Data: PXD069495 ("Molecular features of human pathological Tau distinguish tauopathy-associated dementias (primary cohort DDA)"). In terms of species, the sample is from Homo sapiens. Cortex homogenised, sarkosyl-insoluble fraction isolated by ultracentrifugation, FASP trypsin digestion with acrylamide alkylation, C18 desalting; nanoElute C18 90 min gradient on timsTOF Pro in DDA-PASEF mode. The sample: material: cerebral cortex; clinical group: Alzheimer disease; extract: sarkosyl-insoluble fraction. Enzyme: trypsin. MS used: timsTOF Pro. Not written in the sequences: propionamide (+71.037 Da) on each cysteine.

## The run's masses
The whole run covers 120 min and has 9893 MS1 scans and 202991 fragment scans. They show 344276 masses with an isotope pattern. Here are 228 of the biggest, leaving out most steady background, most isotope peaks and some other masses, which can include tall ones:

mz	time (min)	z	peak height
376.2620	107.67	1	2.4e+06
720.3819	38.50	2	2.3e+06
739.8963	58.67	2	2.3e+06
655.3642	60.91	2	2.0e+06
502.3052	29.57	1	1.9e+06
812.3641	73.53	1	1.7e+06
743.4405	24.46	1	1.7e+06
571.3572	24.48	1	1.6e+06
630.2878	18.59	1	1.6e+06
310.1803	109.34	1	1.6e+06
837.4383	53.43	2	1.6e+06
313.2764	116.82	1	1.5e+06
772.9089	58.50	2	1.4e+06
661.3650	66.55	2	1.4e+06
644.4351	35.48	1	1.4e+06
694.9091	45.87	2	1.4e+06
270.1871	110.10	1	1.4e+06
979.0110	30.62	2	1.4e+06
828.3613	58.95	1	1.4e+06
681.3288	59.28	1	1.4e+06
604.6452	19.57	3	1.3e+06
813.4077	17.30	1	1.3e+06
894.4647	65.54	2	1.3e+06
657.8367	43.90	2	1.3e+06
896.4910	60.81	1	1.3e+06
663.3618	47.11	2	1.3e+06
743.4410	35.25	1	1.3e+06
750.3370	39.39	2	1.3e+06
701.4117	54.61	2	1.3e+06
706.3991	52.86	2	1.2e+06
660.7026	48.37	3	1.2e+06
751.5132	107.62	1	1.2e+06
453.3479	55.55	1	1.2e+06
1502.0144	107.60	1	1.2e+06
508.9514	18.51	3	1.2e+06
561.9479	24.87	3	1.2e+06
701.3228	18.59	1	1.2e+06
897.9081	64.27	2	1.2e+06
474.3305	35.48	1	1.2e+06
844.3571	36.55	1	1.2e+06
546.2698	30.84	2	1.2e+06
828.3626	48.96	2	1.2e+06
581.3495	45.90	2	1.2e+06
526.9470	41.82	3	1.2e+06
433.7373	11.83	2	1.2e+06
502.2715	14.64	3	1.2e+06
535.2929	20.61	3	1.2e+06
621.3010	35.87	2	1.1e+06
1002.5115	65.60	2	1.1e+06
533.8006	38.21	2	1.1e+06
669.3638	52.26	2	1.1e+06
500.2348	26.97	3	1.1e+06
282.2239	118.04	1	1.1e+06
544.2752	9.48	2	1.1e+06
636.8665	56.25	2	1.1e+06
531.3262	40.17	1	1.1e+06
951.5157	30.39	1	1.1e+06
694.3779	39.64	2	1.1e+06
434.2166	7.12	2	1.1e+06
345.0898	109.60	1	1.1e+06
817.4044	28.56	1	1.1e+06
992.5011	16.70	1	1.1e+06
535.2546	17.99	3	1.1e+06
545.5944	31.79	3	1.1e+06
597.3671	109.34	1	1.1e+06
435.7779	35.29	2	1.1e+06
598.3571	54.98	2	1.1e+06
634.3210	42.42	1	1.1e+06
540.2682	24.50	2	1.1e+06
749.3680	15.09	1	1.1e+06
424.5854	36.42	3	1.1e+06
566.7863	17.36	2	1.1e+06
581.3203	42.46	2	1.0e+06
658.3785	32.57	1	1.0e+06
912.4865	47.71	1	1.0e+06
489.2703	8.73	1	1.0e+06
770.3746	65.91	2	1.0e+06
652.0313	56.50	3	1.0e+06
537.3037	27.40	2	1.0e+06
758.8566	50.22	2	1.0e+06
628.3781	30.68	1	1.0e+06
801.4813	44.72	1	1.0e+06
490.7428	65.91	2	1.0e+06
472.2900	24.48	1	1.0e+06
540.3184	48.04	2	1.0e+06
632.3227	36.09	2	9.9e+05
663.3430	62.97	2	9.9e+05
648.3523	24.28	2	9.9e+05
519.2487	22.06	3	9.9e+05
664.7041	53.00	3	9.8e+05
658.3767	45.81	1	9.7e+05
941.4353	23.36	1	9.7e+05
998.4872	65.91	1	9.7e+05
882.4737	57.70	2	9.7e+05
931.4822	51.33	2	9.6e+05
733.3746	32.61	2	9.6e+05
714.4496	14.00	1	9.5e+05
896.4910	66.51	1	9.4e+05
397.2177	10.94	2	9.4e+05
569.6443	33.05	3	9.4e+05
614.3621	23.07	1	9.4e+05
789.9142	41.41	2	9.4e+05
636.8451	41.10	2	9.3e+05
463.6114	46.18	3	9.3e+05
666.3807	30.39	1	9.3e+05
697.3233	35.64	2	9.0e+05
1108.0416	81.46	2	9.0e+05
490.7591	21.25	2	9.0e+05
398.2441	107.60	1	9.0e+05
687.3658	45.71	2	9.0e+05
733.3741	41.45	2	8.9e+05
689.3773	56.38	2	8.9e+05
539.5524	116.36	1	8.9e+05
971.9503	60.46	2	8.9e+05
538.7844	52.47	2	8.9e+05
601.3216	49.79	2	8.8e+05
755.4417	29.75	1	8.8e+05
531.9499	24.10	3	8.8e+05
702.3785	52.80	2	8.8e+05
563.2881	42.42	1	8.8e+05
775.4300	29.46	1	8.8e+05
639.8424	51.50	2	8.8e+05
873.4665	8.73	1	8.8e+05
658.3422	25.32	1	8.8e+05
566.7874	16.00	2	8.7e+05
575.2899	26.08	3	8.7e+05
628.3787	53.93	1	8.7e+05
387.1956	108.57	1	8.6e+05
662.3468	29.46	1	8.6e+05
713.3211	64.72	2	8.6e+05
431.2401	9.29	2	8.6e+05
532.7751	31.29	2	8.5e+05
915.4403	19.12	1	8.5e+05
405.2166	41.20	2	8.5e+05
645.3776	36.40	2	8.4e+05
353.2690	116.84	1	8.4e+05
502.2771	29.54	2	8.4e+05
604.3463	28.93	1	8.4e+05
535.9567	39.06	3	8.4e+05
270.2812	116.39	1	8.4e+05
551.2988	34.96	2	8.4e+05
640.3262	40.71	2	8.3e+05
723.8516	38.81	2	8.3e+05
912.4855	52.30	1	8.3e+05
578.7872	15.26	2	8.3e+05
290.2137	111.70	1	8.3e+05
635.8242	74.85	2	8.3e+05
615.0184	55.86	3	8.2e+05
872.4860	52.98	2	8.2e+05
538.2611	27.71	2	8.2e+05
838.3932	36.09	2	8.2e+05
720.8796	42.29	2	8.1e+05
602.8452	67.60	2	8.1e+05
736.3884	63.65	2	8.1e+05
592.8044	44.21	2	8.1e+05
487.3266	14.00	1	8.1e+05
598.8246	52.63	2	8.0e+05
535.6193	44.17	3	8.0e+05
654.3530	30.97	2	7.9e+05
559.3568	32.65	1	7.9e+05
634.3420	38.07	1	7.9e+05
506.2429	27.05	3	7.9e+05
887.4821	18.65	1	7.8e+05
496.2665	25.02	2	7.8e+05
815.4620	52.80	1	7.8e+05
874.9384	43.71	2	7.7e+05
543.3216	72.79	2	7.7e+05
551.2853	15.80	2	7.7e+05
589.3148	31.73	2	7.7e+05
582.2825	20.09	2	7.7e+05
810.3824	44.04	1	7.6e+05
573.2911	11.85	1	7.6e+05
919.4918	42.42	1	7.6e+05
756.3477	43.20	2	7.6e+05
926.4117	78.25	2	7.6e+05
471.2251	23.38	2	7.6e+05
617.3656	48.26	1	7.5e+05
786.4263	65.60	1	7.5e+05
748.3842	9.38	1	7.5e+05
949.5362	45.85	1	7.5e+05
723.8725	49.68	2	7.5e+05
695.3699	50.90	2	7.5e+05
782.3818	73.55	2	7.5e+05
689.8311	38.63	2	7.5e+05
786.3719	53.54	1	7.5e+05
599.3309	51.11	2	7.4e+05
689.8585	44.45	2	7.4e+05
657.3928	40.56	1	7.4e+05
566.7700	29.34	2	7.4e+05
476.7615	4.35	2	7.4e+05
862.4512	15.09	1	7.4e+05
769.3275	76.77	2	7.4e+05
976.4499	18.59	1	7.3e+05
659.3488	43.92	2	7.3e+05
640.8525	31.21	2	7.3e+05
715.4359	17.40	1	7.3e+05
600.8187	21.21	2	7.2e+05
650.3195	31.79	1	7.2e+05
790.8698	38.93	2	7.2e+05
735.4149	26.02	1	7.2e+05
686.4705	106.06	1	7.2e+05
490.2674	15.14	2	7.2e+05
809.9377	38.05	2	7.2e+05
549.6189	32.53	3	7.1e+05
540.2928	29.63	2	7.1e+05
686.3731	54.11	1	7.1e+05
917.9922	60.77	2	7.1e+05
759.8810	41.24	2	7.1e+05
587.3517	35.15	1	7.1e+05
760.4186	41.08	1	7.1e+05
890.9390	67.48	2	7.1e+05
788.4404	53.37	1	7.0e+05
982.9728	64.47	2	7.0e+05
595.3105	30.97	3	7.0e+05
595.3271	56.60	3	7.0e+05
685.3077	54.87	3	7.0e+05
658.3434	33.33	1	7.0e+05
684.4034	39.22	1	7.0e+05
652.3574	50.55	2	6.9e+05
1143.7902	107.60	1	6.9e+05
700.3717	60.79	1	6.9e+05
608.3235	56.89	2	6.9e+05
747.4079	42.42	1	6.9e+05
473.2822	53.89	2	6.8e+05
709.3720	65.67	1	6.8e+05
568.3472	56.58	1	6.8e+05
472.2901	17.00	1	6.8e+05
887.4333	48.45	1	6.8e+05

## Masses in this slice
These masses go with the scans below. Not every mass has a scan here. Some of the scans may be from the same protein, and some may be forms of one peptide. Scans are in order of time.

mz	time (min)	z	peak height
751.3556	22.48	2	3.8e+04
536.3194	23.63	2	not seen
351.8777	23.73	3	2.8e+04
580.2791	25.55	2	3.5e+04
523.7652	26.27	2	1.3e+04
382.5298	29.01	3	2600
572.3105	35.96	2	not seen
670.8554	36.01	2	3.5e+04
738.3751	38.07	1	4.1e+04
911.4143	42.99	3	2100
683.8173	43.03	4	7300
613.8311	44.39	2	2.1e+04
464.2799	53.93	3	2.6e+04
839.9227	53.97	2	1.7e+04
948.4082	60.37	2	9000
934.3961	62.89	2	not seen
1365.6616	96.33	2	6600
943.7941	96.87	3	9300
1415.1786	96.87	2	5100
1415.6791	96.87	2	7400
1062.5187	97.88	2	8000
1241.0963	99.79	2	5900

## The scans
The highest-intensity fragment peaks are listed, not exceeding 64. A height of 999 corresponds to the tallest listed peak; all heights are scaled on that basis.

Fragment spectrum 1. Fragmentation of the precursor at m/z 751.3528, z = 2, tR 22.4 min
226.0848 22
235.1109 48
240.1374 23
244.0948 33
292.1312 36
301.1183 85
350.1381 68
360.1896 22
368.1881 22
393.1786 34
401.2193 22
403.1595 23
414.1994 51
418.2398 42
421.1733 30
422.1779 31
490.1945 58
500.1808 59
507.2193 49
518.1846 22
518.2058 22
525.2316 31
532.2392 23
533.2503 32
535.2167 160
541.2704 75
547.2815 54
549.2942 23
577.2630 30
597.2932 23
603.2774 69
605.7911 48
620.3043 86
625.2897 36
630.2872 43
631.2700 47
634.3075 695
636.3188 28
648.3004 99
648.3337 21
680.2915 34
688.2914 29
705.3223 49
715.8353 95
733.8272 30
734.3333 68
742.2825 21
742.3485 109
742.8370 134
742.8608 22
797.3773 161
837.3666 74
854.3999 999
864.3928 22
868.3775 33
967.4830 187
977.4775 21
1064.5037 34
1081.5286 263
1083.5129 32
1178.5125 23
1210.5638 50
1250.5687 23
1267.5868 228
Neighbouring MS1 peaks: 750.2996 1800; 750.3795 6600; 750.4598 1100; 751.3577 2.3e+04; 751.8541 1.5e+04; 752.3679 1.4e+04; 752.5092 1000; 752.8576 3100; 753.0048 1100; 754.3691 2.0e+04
Peptide candidates:
1. AYGENIGYSEKDR 0.99
From: Sodium/potassium-transporting ATPase subunit beta-1 (ATP1B1, P05026)
What each peak is:
418.2398	y3
547.2815	y4
634.3075	y5
797.3773	y6
854.3999	y7
967.4830	y8
1081.5286	y9
541.2704	y9^2+
1210.5638	y10
605.7911	y10^2+
1267.5868	y11
715.8353	y12^2+
235.1109	b2
292.1312	b3
421.1733	b4
535.2167	b5
648.3004	b6
705.3223	b7
868.3775	b8
401.2193	y3-NH3
837.3666	y7-NH3
1064.5037	y9-NH3
1250.5687	y11-NH3
625.2897	y11-H2O^2+
403.1595	b4-H2O
518.1846	b5-NH3
630.2872	b6-H2O
631.2700	b6-NH3
688.2914	b7-NH3
393.1786	a4
507.2193	a5
620.3043	a6
742.3485	parent-H2O^2+
742.8370	parent-NH3^2+
226.0848	EN-H2O internal
244.0948	EN internal
350.1381	YGE internal
414.1994	GENI internal

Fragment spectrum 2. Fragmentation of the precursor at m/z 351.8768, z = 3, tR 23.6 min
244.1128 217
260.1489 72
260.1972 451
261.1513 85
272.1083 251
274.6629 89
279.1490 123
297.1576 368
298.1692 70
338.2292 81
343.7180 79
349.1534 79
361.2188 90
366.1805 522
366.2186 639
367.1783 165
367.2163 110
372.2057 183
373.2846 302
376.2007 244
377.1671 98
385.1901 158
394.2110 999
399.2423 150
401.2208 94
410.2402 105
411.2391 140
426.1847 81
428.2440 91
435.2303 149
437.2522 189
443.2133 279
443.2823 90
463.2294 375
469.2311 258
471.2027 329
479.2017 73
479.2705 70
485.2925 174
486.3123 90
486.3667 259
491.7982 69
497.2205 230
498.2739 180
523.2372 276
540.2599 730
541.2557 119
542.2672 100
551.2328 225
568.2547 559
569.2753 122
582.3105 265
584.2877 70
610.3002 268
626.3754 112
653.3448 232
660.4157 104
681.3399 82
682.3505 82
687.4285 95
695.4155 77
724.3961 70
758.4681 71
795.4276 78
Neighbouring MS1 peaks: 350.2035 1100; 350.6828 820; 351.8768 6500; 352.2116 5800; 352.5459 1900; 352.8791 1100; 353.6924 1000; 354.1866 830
Peptide candidates:
1. (-18.01)-EGKPCIIIK 0.50
From: Sodium/potassium-transporting ATPase subunit beta-1 (ATP1B1, P05026), if the peptide is right
What each peak is:
260.1972	y2
373.2846	y3
486.3667	y4
660.4157	y5
443.2823	y7^2+
297.1576	b3
394.2110	b4
568.2547	b5
681.3399	b6
279.1490	b3-H2O
376.2007	b4-H2O
551.2328	b5-NH3
540.2599	a5
653.3448	a6
385.1901	PCI internal
401.2208	CII internal
498.2739	PCII internal

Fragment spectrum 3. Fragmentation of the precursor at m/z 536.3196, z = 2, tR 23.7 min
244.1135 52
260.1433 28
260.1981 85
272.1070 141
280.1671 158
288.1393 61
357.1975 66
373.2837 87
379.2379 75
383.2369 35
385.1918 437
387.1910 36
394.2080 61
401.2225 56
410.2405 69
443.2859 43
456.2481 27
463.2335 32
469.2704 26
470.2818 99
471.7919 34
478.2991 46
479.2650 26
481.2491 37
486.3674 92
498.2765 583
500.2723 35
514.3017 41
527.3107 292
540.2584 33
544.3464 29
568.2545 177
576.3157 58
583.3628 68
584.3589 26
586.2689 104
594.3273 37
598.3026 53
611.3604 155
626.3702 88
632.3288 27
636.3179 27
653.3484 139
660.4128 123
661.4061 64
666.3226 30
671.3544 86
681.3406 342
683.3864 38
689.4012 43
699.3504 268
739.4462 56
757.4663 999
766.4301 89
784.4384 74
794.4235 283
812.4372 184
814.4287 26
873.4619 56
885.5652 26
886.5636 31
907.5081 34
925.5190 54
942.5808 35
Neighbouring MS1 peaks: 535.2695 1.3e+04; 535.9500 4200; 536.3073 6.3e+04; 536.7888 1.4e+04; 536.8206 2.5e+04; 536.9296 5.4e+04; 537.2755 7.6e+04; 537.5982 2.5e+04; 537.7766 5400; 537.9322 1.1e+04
Peptide candidates:
1. EGKPCIIIK 0.99
From: Sodium/potassium-transporting ATPase subunit beta-1 (ATP1B1, P05026)
What each peak is:
260.1981	y2
373.2837	y3
486.3674	y4
660.4128	y5
757.4663	y6
379.2379	y6^2+
885.5652	y7
443.2859	y7^2+
942.5808	y8
471.7919	y8^2+
586.2689	b5
699.3504	b6
812.4372	b7
925.5190	b8
394.2080	b4-H2O
568.2545	b5-H2O
681.3406	b6-H2O
794.4235	b7-H2O
907.5081	b8-H2O
671.3544	a6
784.4384	a7
527.3107	parent-H2O^2+
244.1135	PC-CO internal
260.1433	CI-CO internal
272.1070	PC internal
288.1393	CI internal
385.1918	PCI internal
401.2225	CII internal
498.2765	PCII internal
611.3604	PCIII internal

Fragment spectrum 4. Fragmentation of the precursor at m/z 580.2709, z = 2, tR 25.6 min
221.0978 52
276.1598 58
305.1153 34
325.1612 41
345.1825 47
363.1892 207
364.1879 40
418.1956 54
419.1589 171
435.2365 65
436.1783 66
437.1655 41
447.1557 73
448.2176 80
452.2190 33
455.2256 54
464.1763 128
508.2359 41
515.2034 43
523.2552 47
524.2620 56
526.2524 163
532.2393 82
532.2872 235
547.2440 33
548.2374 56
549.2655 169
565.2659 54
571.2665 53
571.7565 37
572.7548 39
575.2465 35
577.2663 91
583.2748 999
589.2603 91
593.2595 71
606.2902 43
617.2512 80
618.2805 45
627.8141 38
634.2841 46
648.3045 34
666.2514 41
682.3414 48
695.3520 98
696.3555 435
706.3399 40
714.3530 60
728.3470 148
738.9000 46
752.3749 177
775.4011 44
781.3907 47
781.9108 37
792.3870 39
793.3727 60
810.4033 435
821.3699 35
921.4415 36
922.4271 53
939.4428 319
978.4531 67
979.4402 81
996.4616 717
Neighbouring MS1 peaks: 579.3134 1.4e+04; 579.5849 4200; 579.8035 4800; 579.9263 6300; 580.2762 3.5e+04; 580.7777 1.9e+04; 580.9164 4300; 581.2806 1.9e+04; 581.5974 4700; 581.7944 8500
Peptide candidates:
1. YGENIGYSEK 0.99
From: Sodium/potassium-transporting ATPase subunit beta-1 (ATP1B1, P05026)
What each peak is:
276.1598	y2
363.1892	y3
526.2524	y4
583.2748	y5
696.3555	y6
810.4033	y7
939.4428	y8
996.4616	y9
464.1763	b4
577.2663	b5
634.2841	b6
345.1825	y3-H2O
508.2359	y4-H2O
565.2659	y5-H2O
792.3870	y7-H2O
793.3727	y7-NH3
921.4415	y8-H2O
922.4271	y8-NH3
978.4531	y9-H2O
979.4402	y9-NH3
447.1557	b4-NH3
617.2512	b6-NH3
549.2655	a5
606.2902	a6
571.2665	parent-H2O^2+
571.7565	parent-NH3^2+
437.1655	GYSE internal
448.2176	NIGY internal

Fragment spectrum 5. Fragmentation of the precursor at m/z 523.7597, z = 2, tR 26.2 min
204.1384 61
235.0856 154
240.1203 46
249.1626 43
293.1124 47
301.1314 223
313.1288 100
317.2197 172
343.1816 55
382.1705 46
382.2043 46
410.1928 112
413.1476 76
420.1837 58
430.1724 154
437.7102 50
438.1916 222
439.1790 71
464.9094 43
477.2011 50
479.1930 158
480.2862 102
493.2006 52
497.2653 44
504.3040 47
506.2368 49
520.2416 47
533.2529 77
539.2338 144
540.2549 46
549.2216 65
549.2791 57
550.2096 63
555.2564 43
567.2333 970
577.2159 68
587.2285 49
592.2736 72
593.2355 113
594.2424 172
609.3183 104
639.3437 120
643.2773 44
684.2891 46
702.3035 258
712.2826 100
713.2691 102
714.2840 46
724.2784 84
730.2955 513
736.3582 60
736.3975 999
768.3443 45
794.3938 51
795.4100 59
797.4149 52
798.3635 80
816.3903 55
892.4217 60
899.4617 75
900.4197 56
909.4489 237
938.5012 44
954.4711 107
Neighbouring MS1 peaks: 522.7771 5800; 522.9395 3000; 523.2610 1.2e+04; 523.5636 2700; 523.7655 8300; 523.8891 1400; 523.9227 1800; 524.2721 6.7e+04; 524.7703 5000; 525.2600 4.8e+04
Peptide candidates:
1. HNWEYLGK 0.99
From: V-type proton ATPase subunit H (ATP6V1H, Q9UI12)
What each peak is:
317.2197	y3
480.2862	y4
609.3183	y5
795.4100	y6
909.4489	y7
438.1916	b3
567.2333	b4
730.2955	b5
892.4217	y7-NH3
235.0856	b2-NH3
420.1837	b3-H2O
549.2216	b4-H2O
550.2096	b4-NH3
712.2826	b5-H2O
713.2691	b5-NH3
410.1928	a3
702.3035	a5
293.1124	EY internal
301.1314	NW internal
430.1724	NWE internal
479.1930	WEY internal
593.2355	NWEY internal

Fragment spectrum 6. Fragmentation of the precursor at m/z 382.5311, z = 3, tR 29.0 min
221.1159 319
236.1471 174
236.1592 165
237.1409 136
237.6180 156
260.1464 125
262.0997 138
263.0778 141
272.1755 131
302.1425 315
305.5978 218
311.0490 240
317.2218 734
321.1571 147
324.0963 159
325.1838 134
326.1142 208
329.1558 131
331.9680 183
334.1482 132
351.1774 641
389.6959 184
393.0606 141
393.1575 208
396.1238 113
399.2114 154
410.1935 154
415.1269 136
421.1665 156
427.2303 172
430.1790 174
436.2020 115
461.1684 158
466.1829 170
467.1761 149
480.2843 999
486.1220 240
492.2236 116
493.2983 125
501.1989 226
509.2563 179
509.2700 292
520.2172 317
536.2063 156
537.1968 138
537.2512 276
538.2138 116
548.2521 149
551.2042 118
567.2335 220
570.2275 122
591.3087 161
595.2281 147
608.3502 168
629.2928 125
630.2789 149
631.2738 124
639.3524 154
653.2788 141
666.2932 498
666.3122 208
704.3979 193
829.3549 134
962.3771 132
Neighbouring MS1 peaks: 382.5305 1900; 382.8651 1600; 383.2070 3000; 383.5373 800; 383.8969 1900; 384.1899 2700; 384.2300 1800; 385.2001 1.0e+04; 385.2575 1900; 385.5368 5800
Compared with scan 5, this peptide measures about 99.07 Da heavier. Shared peaks include scan 5's y3 and y4. Moved by the same mass: that scan's b3 to 537.2512 (b4 here), b4 to 666.2932 (b5 here), b5 to 829.3549 (b6 here).
Peptide candidates:
1. VHNWEYLGK 0.85
From: V-type proton ATPase subunit H (ATP6V1H, Q9UI12)
What each peak is:
317.2218	y3
480.2843	y4
351.1774	b3
537.2512	b4
666.2932	b5
829.3549	b6
591.3087	y5-H2O
389.6959	y6-NH3^2+
334.1482	b3-NH3
509.2563	a4

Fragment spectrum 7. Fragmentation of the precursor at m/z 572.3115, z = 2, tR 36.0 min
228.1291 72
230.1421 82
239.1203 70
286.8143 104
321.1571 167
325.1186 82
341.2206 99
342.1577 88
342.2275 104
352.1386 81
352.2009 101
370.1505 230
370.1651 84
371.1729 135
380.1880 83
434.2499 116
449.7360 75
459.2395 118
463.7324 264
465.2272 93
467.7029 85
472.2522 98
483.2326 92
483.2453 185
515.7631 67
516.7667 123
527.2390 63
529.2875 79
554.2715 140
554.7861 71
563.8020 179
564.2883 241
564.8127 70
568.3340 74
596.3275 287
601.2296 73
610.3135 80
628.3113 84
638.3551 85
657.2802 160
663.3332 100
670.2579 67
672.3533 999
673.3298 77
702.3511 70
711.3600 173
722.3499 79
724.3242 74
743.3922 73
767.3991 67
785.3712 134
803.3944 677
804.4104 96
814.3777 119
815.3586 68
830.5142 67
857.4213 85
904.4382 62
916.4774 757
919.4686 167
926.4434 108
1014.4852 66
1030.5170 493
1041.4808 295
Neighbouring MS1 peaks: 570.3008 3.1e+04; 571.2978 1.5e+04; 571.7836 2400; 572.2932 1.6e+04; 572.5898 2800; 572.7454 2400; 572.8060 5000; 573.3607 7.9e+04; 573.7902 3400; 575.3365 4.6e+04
Peptide candidates:
1. INLMTHICK 0.99
From: V-type proton ATPase subunit H (ATP6V1H, Q9UI12)
What each peak is:
321.1571	y2
434.2499	y3
672.3533	y5
803.3944	y6
916.4774	y7
1030.5170	y8
515.7631	y8^2+
341.2206	b3
472.2522	b4
554.2715	y4-NH3
785.3712	y6-H2O
449.7360	y7-H2O^2+
563.8020	parent-NH3^2+
352.2009	THI internal

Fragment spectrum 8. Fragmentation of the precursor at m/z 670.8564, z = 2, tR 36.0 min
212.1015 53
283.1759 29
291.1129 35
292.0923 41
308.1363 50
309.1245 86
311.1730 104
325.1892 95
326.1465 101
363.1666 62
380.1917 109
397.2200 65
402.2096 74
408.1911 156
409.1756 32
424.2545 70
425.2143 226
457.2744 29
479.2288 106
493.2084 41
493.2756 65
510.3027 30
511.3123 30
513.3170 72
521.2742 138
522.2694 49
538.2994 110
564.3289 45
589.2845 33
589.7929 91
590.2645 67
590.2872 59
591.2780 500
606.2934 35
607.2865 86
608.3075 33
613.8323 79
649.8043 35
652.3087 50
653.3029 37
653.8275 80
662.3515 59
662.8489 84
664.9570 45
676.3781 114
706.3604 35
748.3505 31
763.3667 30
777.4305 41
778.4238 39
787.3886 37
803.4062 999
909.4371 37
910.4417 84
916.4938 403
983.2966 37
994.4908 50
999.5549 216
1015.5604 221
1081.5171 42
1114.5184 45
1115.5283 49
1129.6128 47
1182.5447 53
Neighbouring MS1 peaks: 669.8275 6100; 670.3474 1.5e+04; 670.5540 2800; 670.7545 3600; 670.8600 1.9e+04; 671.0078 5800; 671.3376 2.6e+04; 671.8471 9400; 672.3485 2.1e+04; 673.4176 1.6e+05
Peptide candidates:
1. NPNVLPVQCTGK 0.99
From: Sodium/potassium-transporting ATPase subunit beta-1 (ATP1B1, P05026)
What each peak is:
479.2288	y4
607.2865	y5
706.3604	y6
803.4062	y7
402.2096	y7^2+
916.4938	y8
1015.5604	y9
1129.6128	y10
613.8323	y11^2+
212.1015	b2
326.1465	b3
425.2143	b4
538.2994	b5
590.2645	y5-NH3
308.1363	b3-H2O
408.1911	b4-NH3
521.2742	b5-NH3
397.2200	a4
510.3027	a5
311.1730	PNV internal
325.1892	PVQ internal
424.2545	PNVL internal

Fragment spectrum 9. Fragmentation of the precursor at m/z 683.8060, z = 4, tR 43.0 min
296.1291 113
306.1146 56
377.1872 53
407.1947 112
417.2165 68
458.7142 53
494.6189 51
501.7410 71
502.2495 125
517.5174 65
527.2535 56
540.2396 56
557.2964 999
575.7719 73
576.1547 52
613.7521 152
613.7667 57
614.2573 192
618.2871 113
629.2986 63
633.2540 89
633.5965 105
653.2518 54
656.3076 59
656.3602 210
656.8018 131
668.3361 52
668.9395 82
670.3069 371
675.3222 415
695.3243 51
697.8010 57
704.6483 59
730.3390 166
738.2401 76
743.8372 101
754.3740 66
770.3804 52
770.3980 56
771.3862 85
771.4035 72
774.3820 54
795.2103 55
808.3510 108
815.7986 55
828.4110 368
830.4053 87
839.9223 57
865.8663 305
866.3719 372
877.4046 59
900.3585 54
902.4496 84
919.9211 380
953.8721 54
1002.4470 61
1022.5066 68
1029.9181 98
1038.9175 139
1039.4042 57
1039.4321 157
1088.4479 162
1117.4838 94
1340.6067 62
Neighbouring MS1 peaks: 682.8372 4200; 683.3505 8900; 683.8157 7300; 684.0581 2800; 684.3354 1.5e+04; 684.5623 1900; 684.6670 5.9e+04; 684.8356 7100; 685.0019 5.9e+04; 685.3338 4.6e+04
Peptide candidates:
1. YKDSAQRDDM(+15.99)IFEDCGDVPSEPK 0.99
From: Sodium/potassium-transporting ATPase subunit beta-1 (ATP1B1, P05026)
What each peak is:
557.2964	y5
656.3602	y6
771.3862	y7
828.4110	y8
1002.4470	y9
501.7410	y9^2+
1117.4838	y10
407.1947	b3
540.2396	b9^2+
613.7521	b10^2+
670.3069	b11^2+
743.8372	b12^2+
808.3510	b13^2+
865.8663	b14^2+
1038.9175	b17^2+
1088.4479	b18^2+
754.3740	y7-NH3
377.1872	y7-H2O^2+
675.3222	b6-H2O
1029.9181	b17-H2O^2+
614.2573	b10^2+ isotope
866.3719	b14^2+ isotope

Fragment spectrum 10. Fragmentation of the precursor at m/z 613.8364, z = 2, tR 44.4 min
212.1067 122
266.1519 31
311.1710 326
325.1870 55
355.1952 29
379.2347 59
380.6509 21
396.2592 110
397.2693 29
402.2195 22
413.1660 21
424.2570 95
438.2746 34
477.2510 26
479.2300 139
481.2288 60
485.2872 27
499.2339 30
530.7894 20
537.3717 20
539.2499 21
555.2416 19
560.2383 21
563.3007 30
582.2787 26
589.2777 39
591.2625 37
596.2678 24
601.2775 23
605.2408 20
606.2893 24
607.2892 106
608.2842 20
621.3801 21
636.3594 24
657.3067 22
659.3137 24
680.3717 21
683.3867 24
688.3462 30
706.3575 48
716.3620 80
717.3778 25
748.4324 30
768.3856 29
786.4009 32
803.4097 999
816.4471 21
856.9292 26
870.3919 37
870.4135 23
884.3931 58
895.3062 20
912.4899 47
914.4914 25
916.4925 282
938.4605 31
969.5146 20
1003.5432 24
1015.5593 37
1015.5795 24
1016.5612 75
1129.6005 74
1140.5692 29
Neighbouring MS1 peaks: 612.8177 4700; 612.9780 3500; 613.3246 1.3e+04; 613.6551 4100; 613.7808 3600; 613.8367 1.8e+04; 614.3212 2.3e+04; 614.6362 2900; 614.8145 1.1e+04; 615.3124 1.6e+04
Relative to scan 8, the neutral mass is about 114.04 Da lighter. The peaks in common include that scan's y4, y5, y6, y7, y8, y9 and y10. Moved by the same mass: scan 8's b3 to 212.1067 (b2 here), b4 to 311.1710 (b3 here), b5 to 424.2570 (b4 here).
Peptide candidates:
1. PNVLPVQCTGK 0.99
From: Sodium/potassium-transporting ATPase subunit beta-1 (ATP1B1, P05026)
What each peak is:
479.2300	y4
607.2892	y5
706.3575	y6
803.4097	y7
916.4925	y8
1015.5593	y9
1129.6005	y10
212.1067	b2
311.1710	b3
424.2570	b4
748.4324	b7
589.2777	y5-H2O
688.3462	y6-H2O
396.2592	a4
325.1870	PVQ internal
438.2746	LPVQ internal
499.2339	PVQC internal
657.3067	PVQCTG internal

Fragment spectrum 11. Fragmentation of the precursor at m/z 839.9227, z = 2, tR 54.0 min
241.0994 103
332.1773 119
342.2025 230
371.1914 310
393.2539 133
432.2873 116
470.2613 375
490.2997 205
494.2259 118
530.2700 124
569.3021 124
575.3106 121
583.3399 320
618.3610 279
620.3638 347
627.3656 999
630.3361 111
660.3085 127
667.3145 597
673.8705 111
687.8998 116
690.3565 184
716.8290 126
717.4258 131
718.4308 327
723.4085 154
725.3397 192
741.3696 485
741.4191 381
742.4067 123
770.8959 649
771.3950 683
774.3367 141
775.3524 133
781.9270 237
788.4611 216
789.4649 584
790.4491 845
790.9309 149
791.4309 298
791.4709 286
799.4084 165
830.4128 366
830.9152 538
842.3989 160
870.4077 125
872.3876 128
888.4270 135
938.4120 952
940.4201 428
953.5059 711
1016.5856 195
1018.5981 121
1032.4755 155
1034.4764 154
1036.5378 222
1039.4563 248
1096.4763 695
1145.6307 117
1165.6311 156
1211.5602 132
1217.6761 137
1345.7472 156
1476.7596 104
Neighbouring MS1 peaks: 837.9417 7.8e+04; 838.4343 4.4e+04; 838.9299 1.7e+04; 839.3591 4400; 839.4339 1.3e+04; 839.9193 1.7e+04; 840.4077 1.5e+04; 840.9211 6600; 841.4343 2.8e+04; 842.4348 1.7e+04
Peptide candidates:
1. VIEQLGTPCPEFM(+15.99)K 0.90
From: Mitogen-activated protein kinase 10 (MAPK10, P53779) (or a close relative)
What each peak is:
667.3145	y5
938.4120	y7
1039.4563	y8
1096.4763	y9
342.2025	b3
470.2613	b4
583.3399	b5
741.4191	b7
1032.4755	y9-CH4SO
660.3085	y11-H2O^2+
723.4085	b7-H2O
830.9152	parent-H2O^2+
371.1914	IEQ internal

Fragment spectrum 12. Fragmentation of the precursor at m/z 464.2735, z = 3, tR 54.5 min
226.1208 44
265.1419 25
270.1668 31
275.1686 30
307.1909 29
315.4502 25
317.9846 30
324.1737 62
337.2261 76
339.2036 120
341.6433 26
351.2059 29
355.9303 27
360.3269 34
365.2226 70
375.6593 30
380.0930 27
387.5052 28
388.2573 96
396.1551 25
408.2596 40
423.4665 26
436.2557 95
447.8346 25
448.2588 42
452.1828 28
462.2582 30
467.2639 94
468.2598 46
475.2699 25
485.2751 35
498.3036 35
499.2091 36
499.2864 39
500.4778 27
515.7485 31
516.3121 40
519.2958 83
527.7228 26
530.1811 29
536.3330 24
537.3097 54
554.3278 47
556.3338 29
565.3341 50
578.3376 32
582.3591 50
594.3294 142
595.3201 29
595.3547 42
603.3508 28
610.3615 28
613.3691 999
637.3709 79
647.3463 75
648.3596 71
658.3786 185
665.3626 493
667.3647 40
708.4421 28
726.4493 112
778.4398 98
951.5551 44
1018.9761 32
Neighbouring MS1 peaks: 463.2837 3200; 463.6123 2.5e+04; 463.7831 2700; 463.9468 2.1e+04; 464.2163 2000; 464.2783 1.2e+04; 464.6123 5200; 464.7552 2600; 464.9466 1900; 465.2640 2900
Peptide candidates:
1. APPGLTQIPQIQK 0.99
From: Sodium/potassium-transporting ATPase subunit beta-1 (ATP1B1, P05026)
What each peak is:
275.1686	y2
388.2573	y3
516.3121	y4
613.3691	y5
307.1909	y5^2+
726.4493	y6
436.2557	b5
537.3097	b6
665.3626	b7
778.4398	b8
498.3036	y4-H2O
499.2864	y4-NH3
554.3278	y10-H2O^2+
603.3508	y11-NH3^2+
519.2958	b6-H2O
647.3463	b7-H2O
408.2596	a5
637.3709	a7
226.1208	PQ internal
339.2036	QIP internal
467.2639	QIPQ internal
594.3294	PPGLTQ internal

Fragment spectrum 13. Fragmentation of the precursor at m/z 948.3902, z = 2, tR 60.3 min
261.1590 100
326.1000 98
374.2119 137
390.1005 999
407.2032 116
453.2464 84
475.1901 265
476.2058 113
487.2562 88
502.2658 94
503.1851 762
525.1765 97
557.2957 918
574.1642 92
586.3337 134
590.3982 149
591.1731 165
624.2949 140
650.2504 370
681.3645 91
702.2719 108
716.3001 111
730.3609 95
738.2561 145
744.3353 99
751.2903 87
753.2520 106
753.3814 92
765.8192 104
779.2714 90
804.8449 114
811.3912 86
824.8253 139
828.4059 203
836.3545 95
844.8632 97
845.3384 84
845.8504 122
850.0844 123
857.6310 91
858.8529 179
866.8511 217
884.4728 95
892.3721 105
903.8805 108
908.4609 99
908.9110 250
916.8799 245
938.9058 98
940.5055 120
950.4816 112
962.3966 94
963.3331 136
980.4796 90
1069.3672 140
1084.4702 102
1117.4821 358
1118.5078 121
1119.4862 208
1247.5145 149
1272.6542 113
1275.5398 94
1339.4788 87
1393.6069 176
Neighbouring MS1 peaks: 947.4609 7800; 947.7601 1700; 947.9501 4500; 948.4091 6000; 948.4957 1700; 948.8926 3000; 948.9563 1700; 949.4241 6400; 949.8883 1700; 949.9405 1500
Peptide candidates:
1. (+27.99)-DDMIFEDCGDVPSEPK 0.40
From: Sodium/potassium-transporting ATPase subunit beta-1 (ATP1B1, P05026), if the peptide is right
What each peak is:
557.2957	y5
828.4059	y8
1117.4821	y10
1393.6069	y12
390.1005	b3
503.1851	b4
650.2504	b5
1339.4788	b11
753.3814	y7-H2O
811.3912	y8-NH3
475.1901	a4

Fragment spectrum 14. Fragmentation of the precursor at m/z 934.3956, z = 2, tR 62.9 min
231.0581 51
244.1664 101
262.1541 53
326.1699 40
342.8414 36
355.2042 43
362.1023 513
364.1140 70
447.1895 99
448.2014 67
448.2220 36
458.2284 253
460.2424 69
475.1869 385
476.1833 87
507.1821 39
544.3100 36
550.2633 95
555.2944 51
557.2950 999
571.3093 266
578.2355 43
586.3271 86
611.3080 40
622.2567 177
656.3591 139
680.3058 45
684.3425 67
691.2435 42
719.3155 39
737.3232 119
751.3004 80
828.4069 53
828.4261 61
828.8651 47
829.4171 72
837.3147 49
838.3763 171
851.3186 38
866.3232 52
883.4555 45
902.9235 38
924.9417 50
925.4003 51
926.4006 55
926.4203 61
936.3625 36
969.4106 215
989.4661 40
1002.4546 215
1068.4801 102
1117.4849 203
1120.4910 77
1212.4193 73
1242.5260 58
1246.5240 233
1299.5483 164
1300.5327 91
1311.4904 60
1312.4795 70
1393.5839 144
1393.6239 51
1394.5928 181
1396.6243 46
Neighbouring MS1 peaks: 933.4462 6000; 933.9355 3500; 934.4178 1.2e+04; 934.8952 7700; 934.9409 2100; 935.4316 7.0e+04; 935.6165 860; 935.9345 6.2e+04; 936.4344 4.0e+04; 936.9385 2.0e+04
Relative to scan 9, this peptide measures about 864.42 Da lighter. The peaks in common include scan 9's y5, y6, y8, y9 and y10.
Peptide candidates:
1. DDMIFEDCGDVPSEPK 0.99
From: Sodium/potassium-transporting ATPase subunit beta-1 (ATP1B1, P05026)
What each peak is:
244.1664	y2
460.2424	y4
557.2950	y5
656.3591	y6
828.4069	y8
1002.4546	y9
1117.4849	y10
1246.5240	y11
1393.5839	y12
231.0581	b2
362.1023	b3
475.1869	b4
622.2567	b5
751.3004	b6
866.3232	b7
1212.4193	b10
1311.4904	b11
355.2042	y3-H2O
447.1895	a4
925.4003	parent-H2O^2+
1394.5928	y12 isotope

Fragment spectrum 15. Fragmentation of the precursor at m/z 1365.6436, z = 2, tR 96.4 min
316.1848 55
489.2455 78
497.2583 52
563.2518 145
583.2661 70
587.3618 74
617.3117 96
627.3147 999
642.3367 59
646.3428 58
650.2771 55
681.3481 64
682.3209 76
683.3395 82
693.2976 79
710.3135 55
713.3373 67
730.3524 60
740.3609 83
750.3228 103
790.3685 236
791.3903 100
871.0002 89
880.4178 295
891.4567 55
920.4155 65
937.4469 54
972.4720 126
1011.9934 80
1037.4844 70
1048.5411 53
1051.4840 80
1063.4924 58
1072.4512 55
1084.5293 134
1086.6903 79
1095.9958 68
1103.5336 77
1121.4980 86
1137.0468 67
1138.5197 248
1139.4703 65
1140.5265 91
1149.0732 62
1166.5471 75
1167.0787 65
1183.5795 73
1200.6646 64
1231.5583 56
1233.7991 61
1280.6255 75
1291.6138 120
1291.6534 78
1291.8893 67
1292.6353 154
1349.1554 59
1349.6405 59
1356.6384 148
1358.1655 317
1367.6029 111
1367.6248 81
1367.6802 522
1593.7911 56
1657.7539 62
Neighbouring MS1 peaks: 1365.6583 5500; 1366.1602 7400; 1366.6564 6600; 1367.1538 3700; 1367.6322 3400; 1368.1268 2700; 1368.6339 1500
Peptide candidates:
1. GNVEYFGLGNSPGFPLQYYPYYGK 0.90
From: Sodium/potassium-transporting ATPase subunit beta-1 (ATP1B1, P05026)
What each peak is:
627.3147	y5
790.3685	y6
1291.6534	y10
1084.5293	y19^2+
563.2518	b5
710.3135	b6
880.4178	b8
937.4469	b9
1051.4840	b10
1138.5197	b11
693.2976	b6-NH3
750.3228	b7-NH3
920.4155	b9-NH3
1121.4980	b11-NH3
682.3209	a6
1356.6384	parent-H2O^2+

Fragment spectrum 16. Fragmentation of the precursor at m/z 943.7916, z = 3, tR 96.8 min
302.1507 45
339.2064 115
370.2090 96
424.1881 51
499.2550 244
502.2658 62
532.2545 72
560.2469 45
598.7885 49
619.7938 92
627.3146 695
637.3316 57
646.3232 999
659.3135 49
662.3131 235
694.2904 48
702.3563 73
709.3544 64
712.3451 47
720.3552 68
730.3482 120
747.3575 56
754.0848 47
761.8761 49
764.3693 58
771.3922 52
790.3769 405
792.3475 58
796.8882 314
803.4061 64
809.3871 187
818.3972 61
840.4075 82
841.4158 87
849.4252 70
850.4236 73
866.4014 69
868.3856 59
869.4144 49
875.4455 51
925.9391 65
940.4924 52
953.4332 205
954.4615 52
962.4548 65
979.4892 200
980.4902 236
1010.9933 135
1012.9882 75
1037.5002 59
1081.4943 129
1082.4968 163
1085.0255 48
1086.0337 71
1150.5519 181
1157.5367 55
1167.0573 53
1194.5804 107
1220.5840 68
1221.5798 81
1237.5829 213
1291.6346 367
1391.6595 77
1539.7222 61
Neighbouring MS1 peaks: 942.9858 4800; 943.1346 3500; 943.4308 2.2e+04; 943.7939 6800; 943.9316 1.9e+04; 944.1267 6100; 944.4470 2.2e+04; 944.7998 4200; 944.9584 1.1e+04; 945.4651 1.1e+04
Relative to scan 15, this peptide measures about 99.08 Da heavier. The peaks in common include that scan's y5, y6 and y10. Moved by the same mass: that scan's b6 to 809.3871 (b7 here), b8 to 979.4892 (b9 here), b10 to 1150.5519 (b11 here), b11 to 1237.5829 (b12 here).
Peptide candidates:
1. VGNVEYFGLGNSPGFPLQYYPYYGK 0.99
From: Sodium/potassium-transporting ATPase subunit beta-1 (ATP1B1, P05026)
What each peak is:
627.3146	y5
790.3769	y6
953.4332	y7
1081.4943	y8
1194.5804	y9
1291.6346	y10
646.3232	y10^2+
796.8882	y13^2+
840.4075	y14^2+
925.9391	y16^2+
1010.9933	y18^2+
370.2090	b4
499.2550	b5
662.3131	b6
809.3871	b7
866.4014	b8
979.4892	b9
1150.5519	b11
1237.5829	b12
1391.6595	b14
1157.5367	y20-NH3^2+
1221.5798	y21-H2O^2+
792.3475	b7-NH3
962.4548	b9-NH3
302.1507	PGF internal
424.1881	YYP internal
502.2658	PLQY internal
980.4902	b9 isotope
1082.4968	y8 isotope

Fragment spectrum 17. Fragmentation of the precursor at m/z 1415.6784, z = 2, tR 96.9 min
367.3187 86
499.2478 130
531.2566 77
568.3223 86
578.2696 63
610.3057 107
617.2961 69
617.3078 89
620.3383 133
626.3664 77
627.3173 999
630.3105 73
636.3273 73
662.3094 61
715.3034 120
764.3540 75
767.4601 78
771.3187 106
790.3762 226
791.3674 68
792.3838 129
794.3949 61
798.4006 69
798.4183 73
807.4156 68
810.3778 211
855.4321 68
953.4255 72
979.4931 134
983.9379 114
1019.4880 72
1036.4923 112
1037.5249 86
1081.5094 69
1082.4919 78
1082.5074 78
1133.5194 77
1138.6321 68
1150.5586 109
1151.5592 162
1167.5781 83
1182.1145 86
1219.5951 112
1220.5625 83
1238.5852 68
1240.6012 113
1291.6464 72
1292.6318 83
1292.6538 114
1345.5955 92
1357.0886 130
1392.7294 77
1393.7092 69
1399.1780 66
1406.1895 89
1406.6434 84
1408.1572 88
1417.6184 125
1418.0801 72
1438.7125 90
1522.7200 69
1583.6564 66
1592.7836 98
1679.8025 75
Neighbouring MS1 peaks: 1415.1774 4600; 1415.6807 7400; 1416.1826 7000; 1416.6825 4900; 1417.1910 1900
Relative to scan 16, the neutral mass is about 0.99 Da heavier. Shared peaks include that scan's b5, b6, b9, y5, y6, y7, y8 and y10. Shifted by that mass: scan 16's b11 to 1151.5592, b12 to 1238.5852.
Peptide candidates:
1. VGNVEYFGLGN(+0.98)SPGFPLQYYPYYGK 0.55
2. VGNVEYFGLGNSPGFPLQYYPYYGK at M+1 0.40
The extra dalton could be deamidation or an isotope peak.
From: Sodium/potassium-transporting ATPase subunit beta-1 (ATP1B1, P05026)
What each peak is (first sequence):
627.3173	y5
790.3762	y6
953.4255	y7
1081.5094	y8
1291.6464	y10
1438.7125	y11
1592.7836	y13
1679.8025	y14
499.2478	b5
662.3094	b6
979.4931	b9
1036.4923	b10
1151.5592	b11
1238.5852	b12
791.3674	b7-H2O
1019.4880	b10-NH3
1133.5194	b11-H2O
1220.5625	b12-H2O
1406.6434	parent-H2O^2+
1082.5074	y8 isotope

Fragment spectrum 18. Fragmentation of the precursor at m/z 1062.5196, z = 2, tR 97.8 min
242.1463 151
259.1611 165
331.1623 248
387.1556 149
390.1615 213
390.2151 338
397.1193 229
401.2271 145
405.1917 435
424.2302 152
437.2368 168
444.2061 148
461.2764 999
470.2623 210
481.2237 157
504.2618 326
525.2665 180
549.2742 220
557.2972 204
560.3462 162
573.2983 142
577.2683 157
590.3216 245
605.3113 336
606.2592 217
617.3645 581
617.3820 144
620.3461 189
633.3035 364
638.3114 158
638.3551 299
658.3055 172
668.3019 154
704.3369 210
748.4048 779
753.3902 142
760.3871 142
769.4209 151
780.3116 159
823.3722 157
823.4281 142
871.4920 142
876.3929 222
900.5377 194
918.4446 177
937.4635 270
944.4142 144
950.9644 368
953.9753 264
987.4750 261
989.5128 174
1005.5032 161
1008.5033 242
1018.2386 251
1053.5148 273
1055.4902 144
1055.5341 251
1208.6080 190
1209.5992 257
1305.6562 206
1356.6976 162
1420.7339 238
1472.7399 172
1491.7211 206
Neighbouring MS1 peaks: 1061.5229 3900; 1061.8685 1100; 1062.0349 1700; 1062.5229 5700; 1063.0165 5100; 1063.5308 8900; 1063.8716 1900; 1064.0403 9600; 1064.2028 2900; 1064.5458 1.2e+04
Peptide candidates:
1. FAWVEADGVNCIMGVLSNK 0.99
From: V-type proton ATPase subunit H (ATP6V1H, Q9UI12)
What each peak is:
461.2764	y4
560.3462	y5
617.3645	y6
748.4048	y7
1305.6562	y12
1491.7211	y14
405.1917	b3
504.2618	b4
633.3035	b5
704.3369	b6
876.3929	b8
331.1623	y3-NH3
605.3113	a5
1053.5148	parent-H2O^2+

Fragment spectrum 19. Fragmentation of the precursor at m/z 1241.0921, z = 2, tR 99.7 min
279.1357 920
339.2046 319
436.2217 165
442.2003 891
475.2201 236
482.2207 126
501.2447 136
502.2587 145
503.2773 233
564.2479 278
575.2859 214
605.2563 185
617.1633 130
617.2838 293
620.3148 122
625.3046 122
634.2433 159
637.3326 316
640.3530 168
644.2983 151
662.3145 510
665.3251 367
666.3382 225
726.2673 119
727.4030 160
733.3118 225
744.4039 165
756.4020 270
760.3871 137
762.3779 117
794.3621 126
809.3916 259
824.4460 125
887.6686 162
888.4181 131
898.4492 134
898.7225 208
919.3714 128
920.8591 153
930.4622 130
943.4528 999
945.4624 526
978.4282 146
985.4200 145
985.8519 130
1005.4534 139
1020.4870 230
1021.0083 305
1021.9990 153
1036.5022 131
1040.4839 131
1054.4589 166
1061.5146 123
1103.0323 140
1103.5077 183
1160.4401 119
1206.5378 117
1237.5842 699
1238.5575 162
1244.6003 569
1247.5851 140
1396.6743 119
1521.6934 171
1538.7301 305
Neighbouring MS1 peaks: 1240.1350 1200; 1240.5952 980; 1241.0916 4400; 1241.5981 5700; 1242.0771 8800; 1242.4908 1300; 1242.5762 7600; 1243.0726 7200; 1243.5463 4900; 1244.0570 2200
Compared with scan 16, this peptide measures about 348.18 Da lighter. Recurring here: that scan's b6, b7 and b12. Moved by the same mass: scan 16's y5 to 279.1357 (y2 here), y6 to 442.2003 (y3 here), y7 to 605.2563 (y4 here), y8 to 733.3118 (y5 here), y10 to 943.4528 (y7 here).
Peptide candidates:
1. VGNVEYFGLGNSPGFPLQYYPY 0.90
From: Sodium/potassium-transporting ATPase subunit beta-1 (ATP1B1, P05026)
What each peak is:
279.1357	y2
442.2003	y3
605.2563	y4
733.3118	y5
943.4528	y7
1244.6003	y10
662.3145	b6
809.3916	b7
1036.5022	b10
1237.5842	b12
1538.7301	b15
482.2207	b5-NH3
644.2983	b6-H2O
1521.6934	b15-NH3
339.2046	PLQ internal
665.3251	PLQYY internal
762.3779	PLQYYP internal

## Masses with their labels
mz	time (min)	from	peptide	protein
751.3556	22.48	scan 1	AYGENIGYSEKDR	ATP1B1
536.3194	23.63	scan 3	EGKPCIIIK	ATP1B1
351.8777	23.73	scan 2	(-18.01)-EGKPCIIIK (only a guess)	ATP1B1, if the peptide is right
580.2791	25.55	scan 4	YGENIGYSEK	ATP1B1
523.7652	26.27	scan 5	HNWEYLGK	ATP6V1H
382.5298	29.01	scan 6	VHNWEYLGK	ATP6V1H
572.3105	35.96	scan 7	INLMTHICK	ATP6V1H
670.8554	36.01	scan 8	NPNVLPVQCTGK	ATP1B1
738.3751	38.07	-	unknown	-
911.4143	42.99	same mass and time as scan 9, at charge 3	YKDSAQRDDM(+15.99)IFEDCGDVPSEPK	ATP1B1
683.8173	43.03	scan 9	YKDSAQRDDM(+15.99)IFEDCGDVPSEPK	ATP1B1
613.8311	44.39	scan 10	PNVLPVQCTGK	ATP1B1
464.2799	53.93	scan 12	APPGLTQIPQIQK	ATP1B1
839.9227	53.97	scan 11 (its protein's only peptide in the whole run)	VIEQLGTPCPEFM(+15.99)K	MAPK10 (or a close relative) (rests on one peptide)
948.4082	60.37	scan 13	(+27.99)-DDMIFEDCGDVPSEPK (only a guess)	ATP1B1, if the peptide is right
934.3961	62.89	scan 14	DDMIFEDCGDVPSEPK	ATP1B1
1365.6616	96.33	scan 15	GNVEYFGLGNSPGFPLQYYPYYGK	ATP1B1
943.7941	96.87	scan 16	VGNVEYFGLGNSPGFPLQYYPYYGK	ATP1B1
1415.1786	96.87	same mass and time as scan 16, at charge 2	VGNVEYFGLGNSPGFPLQYYPYYGK	ATP1B1
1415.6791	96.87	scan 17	VGNVEYFGLGN(+0.98)SPGFPLQYYPYYGK (uncertain)	ATP1B1
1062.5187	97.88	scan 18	FAWVEADGVNCIMGVLSNK	ATP6V1H
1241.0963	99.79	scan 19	VGNVEYFGLGNSPGFPLQYYPY	ATP1B1

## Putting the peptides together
- Scans 1, 3, 4, 8, 9, 10, 12, 14, 15, 16, 17 and 19: 11 peptides of Sodium/potassium-transporting ATPase subunit beta-1 (ATP1B1, P05026). These scans cover residues 73-85, 112-134, 171-179, 205-216, 224-248 and 278-290 of its 303 residues. Scans 2 and 13 may belong here too.
- Scans 5, 6, 7 and 18: 4 peptides of V-type proton ATPase subunit H (ATP6V1H, Q9UI12). These scans cover residues 78-86, 216-234 and 461-469 of its 483 residues.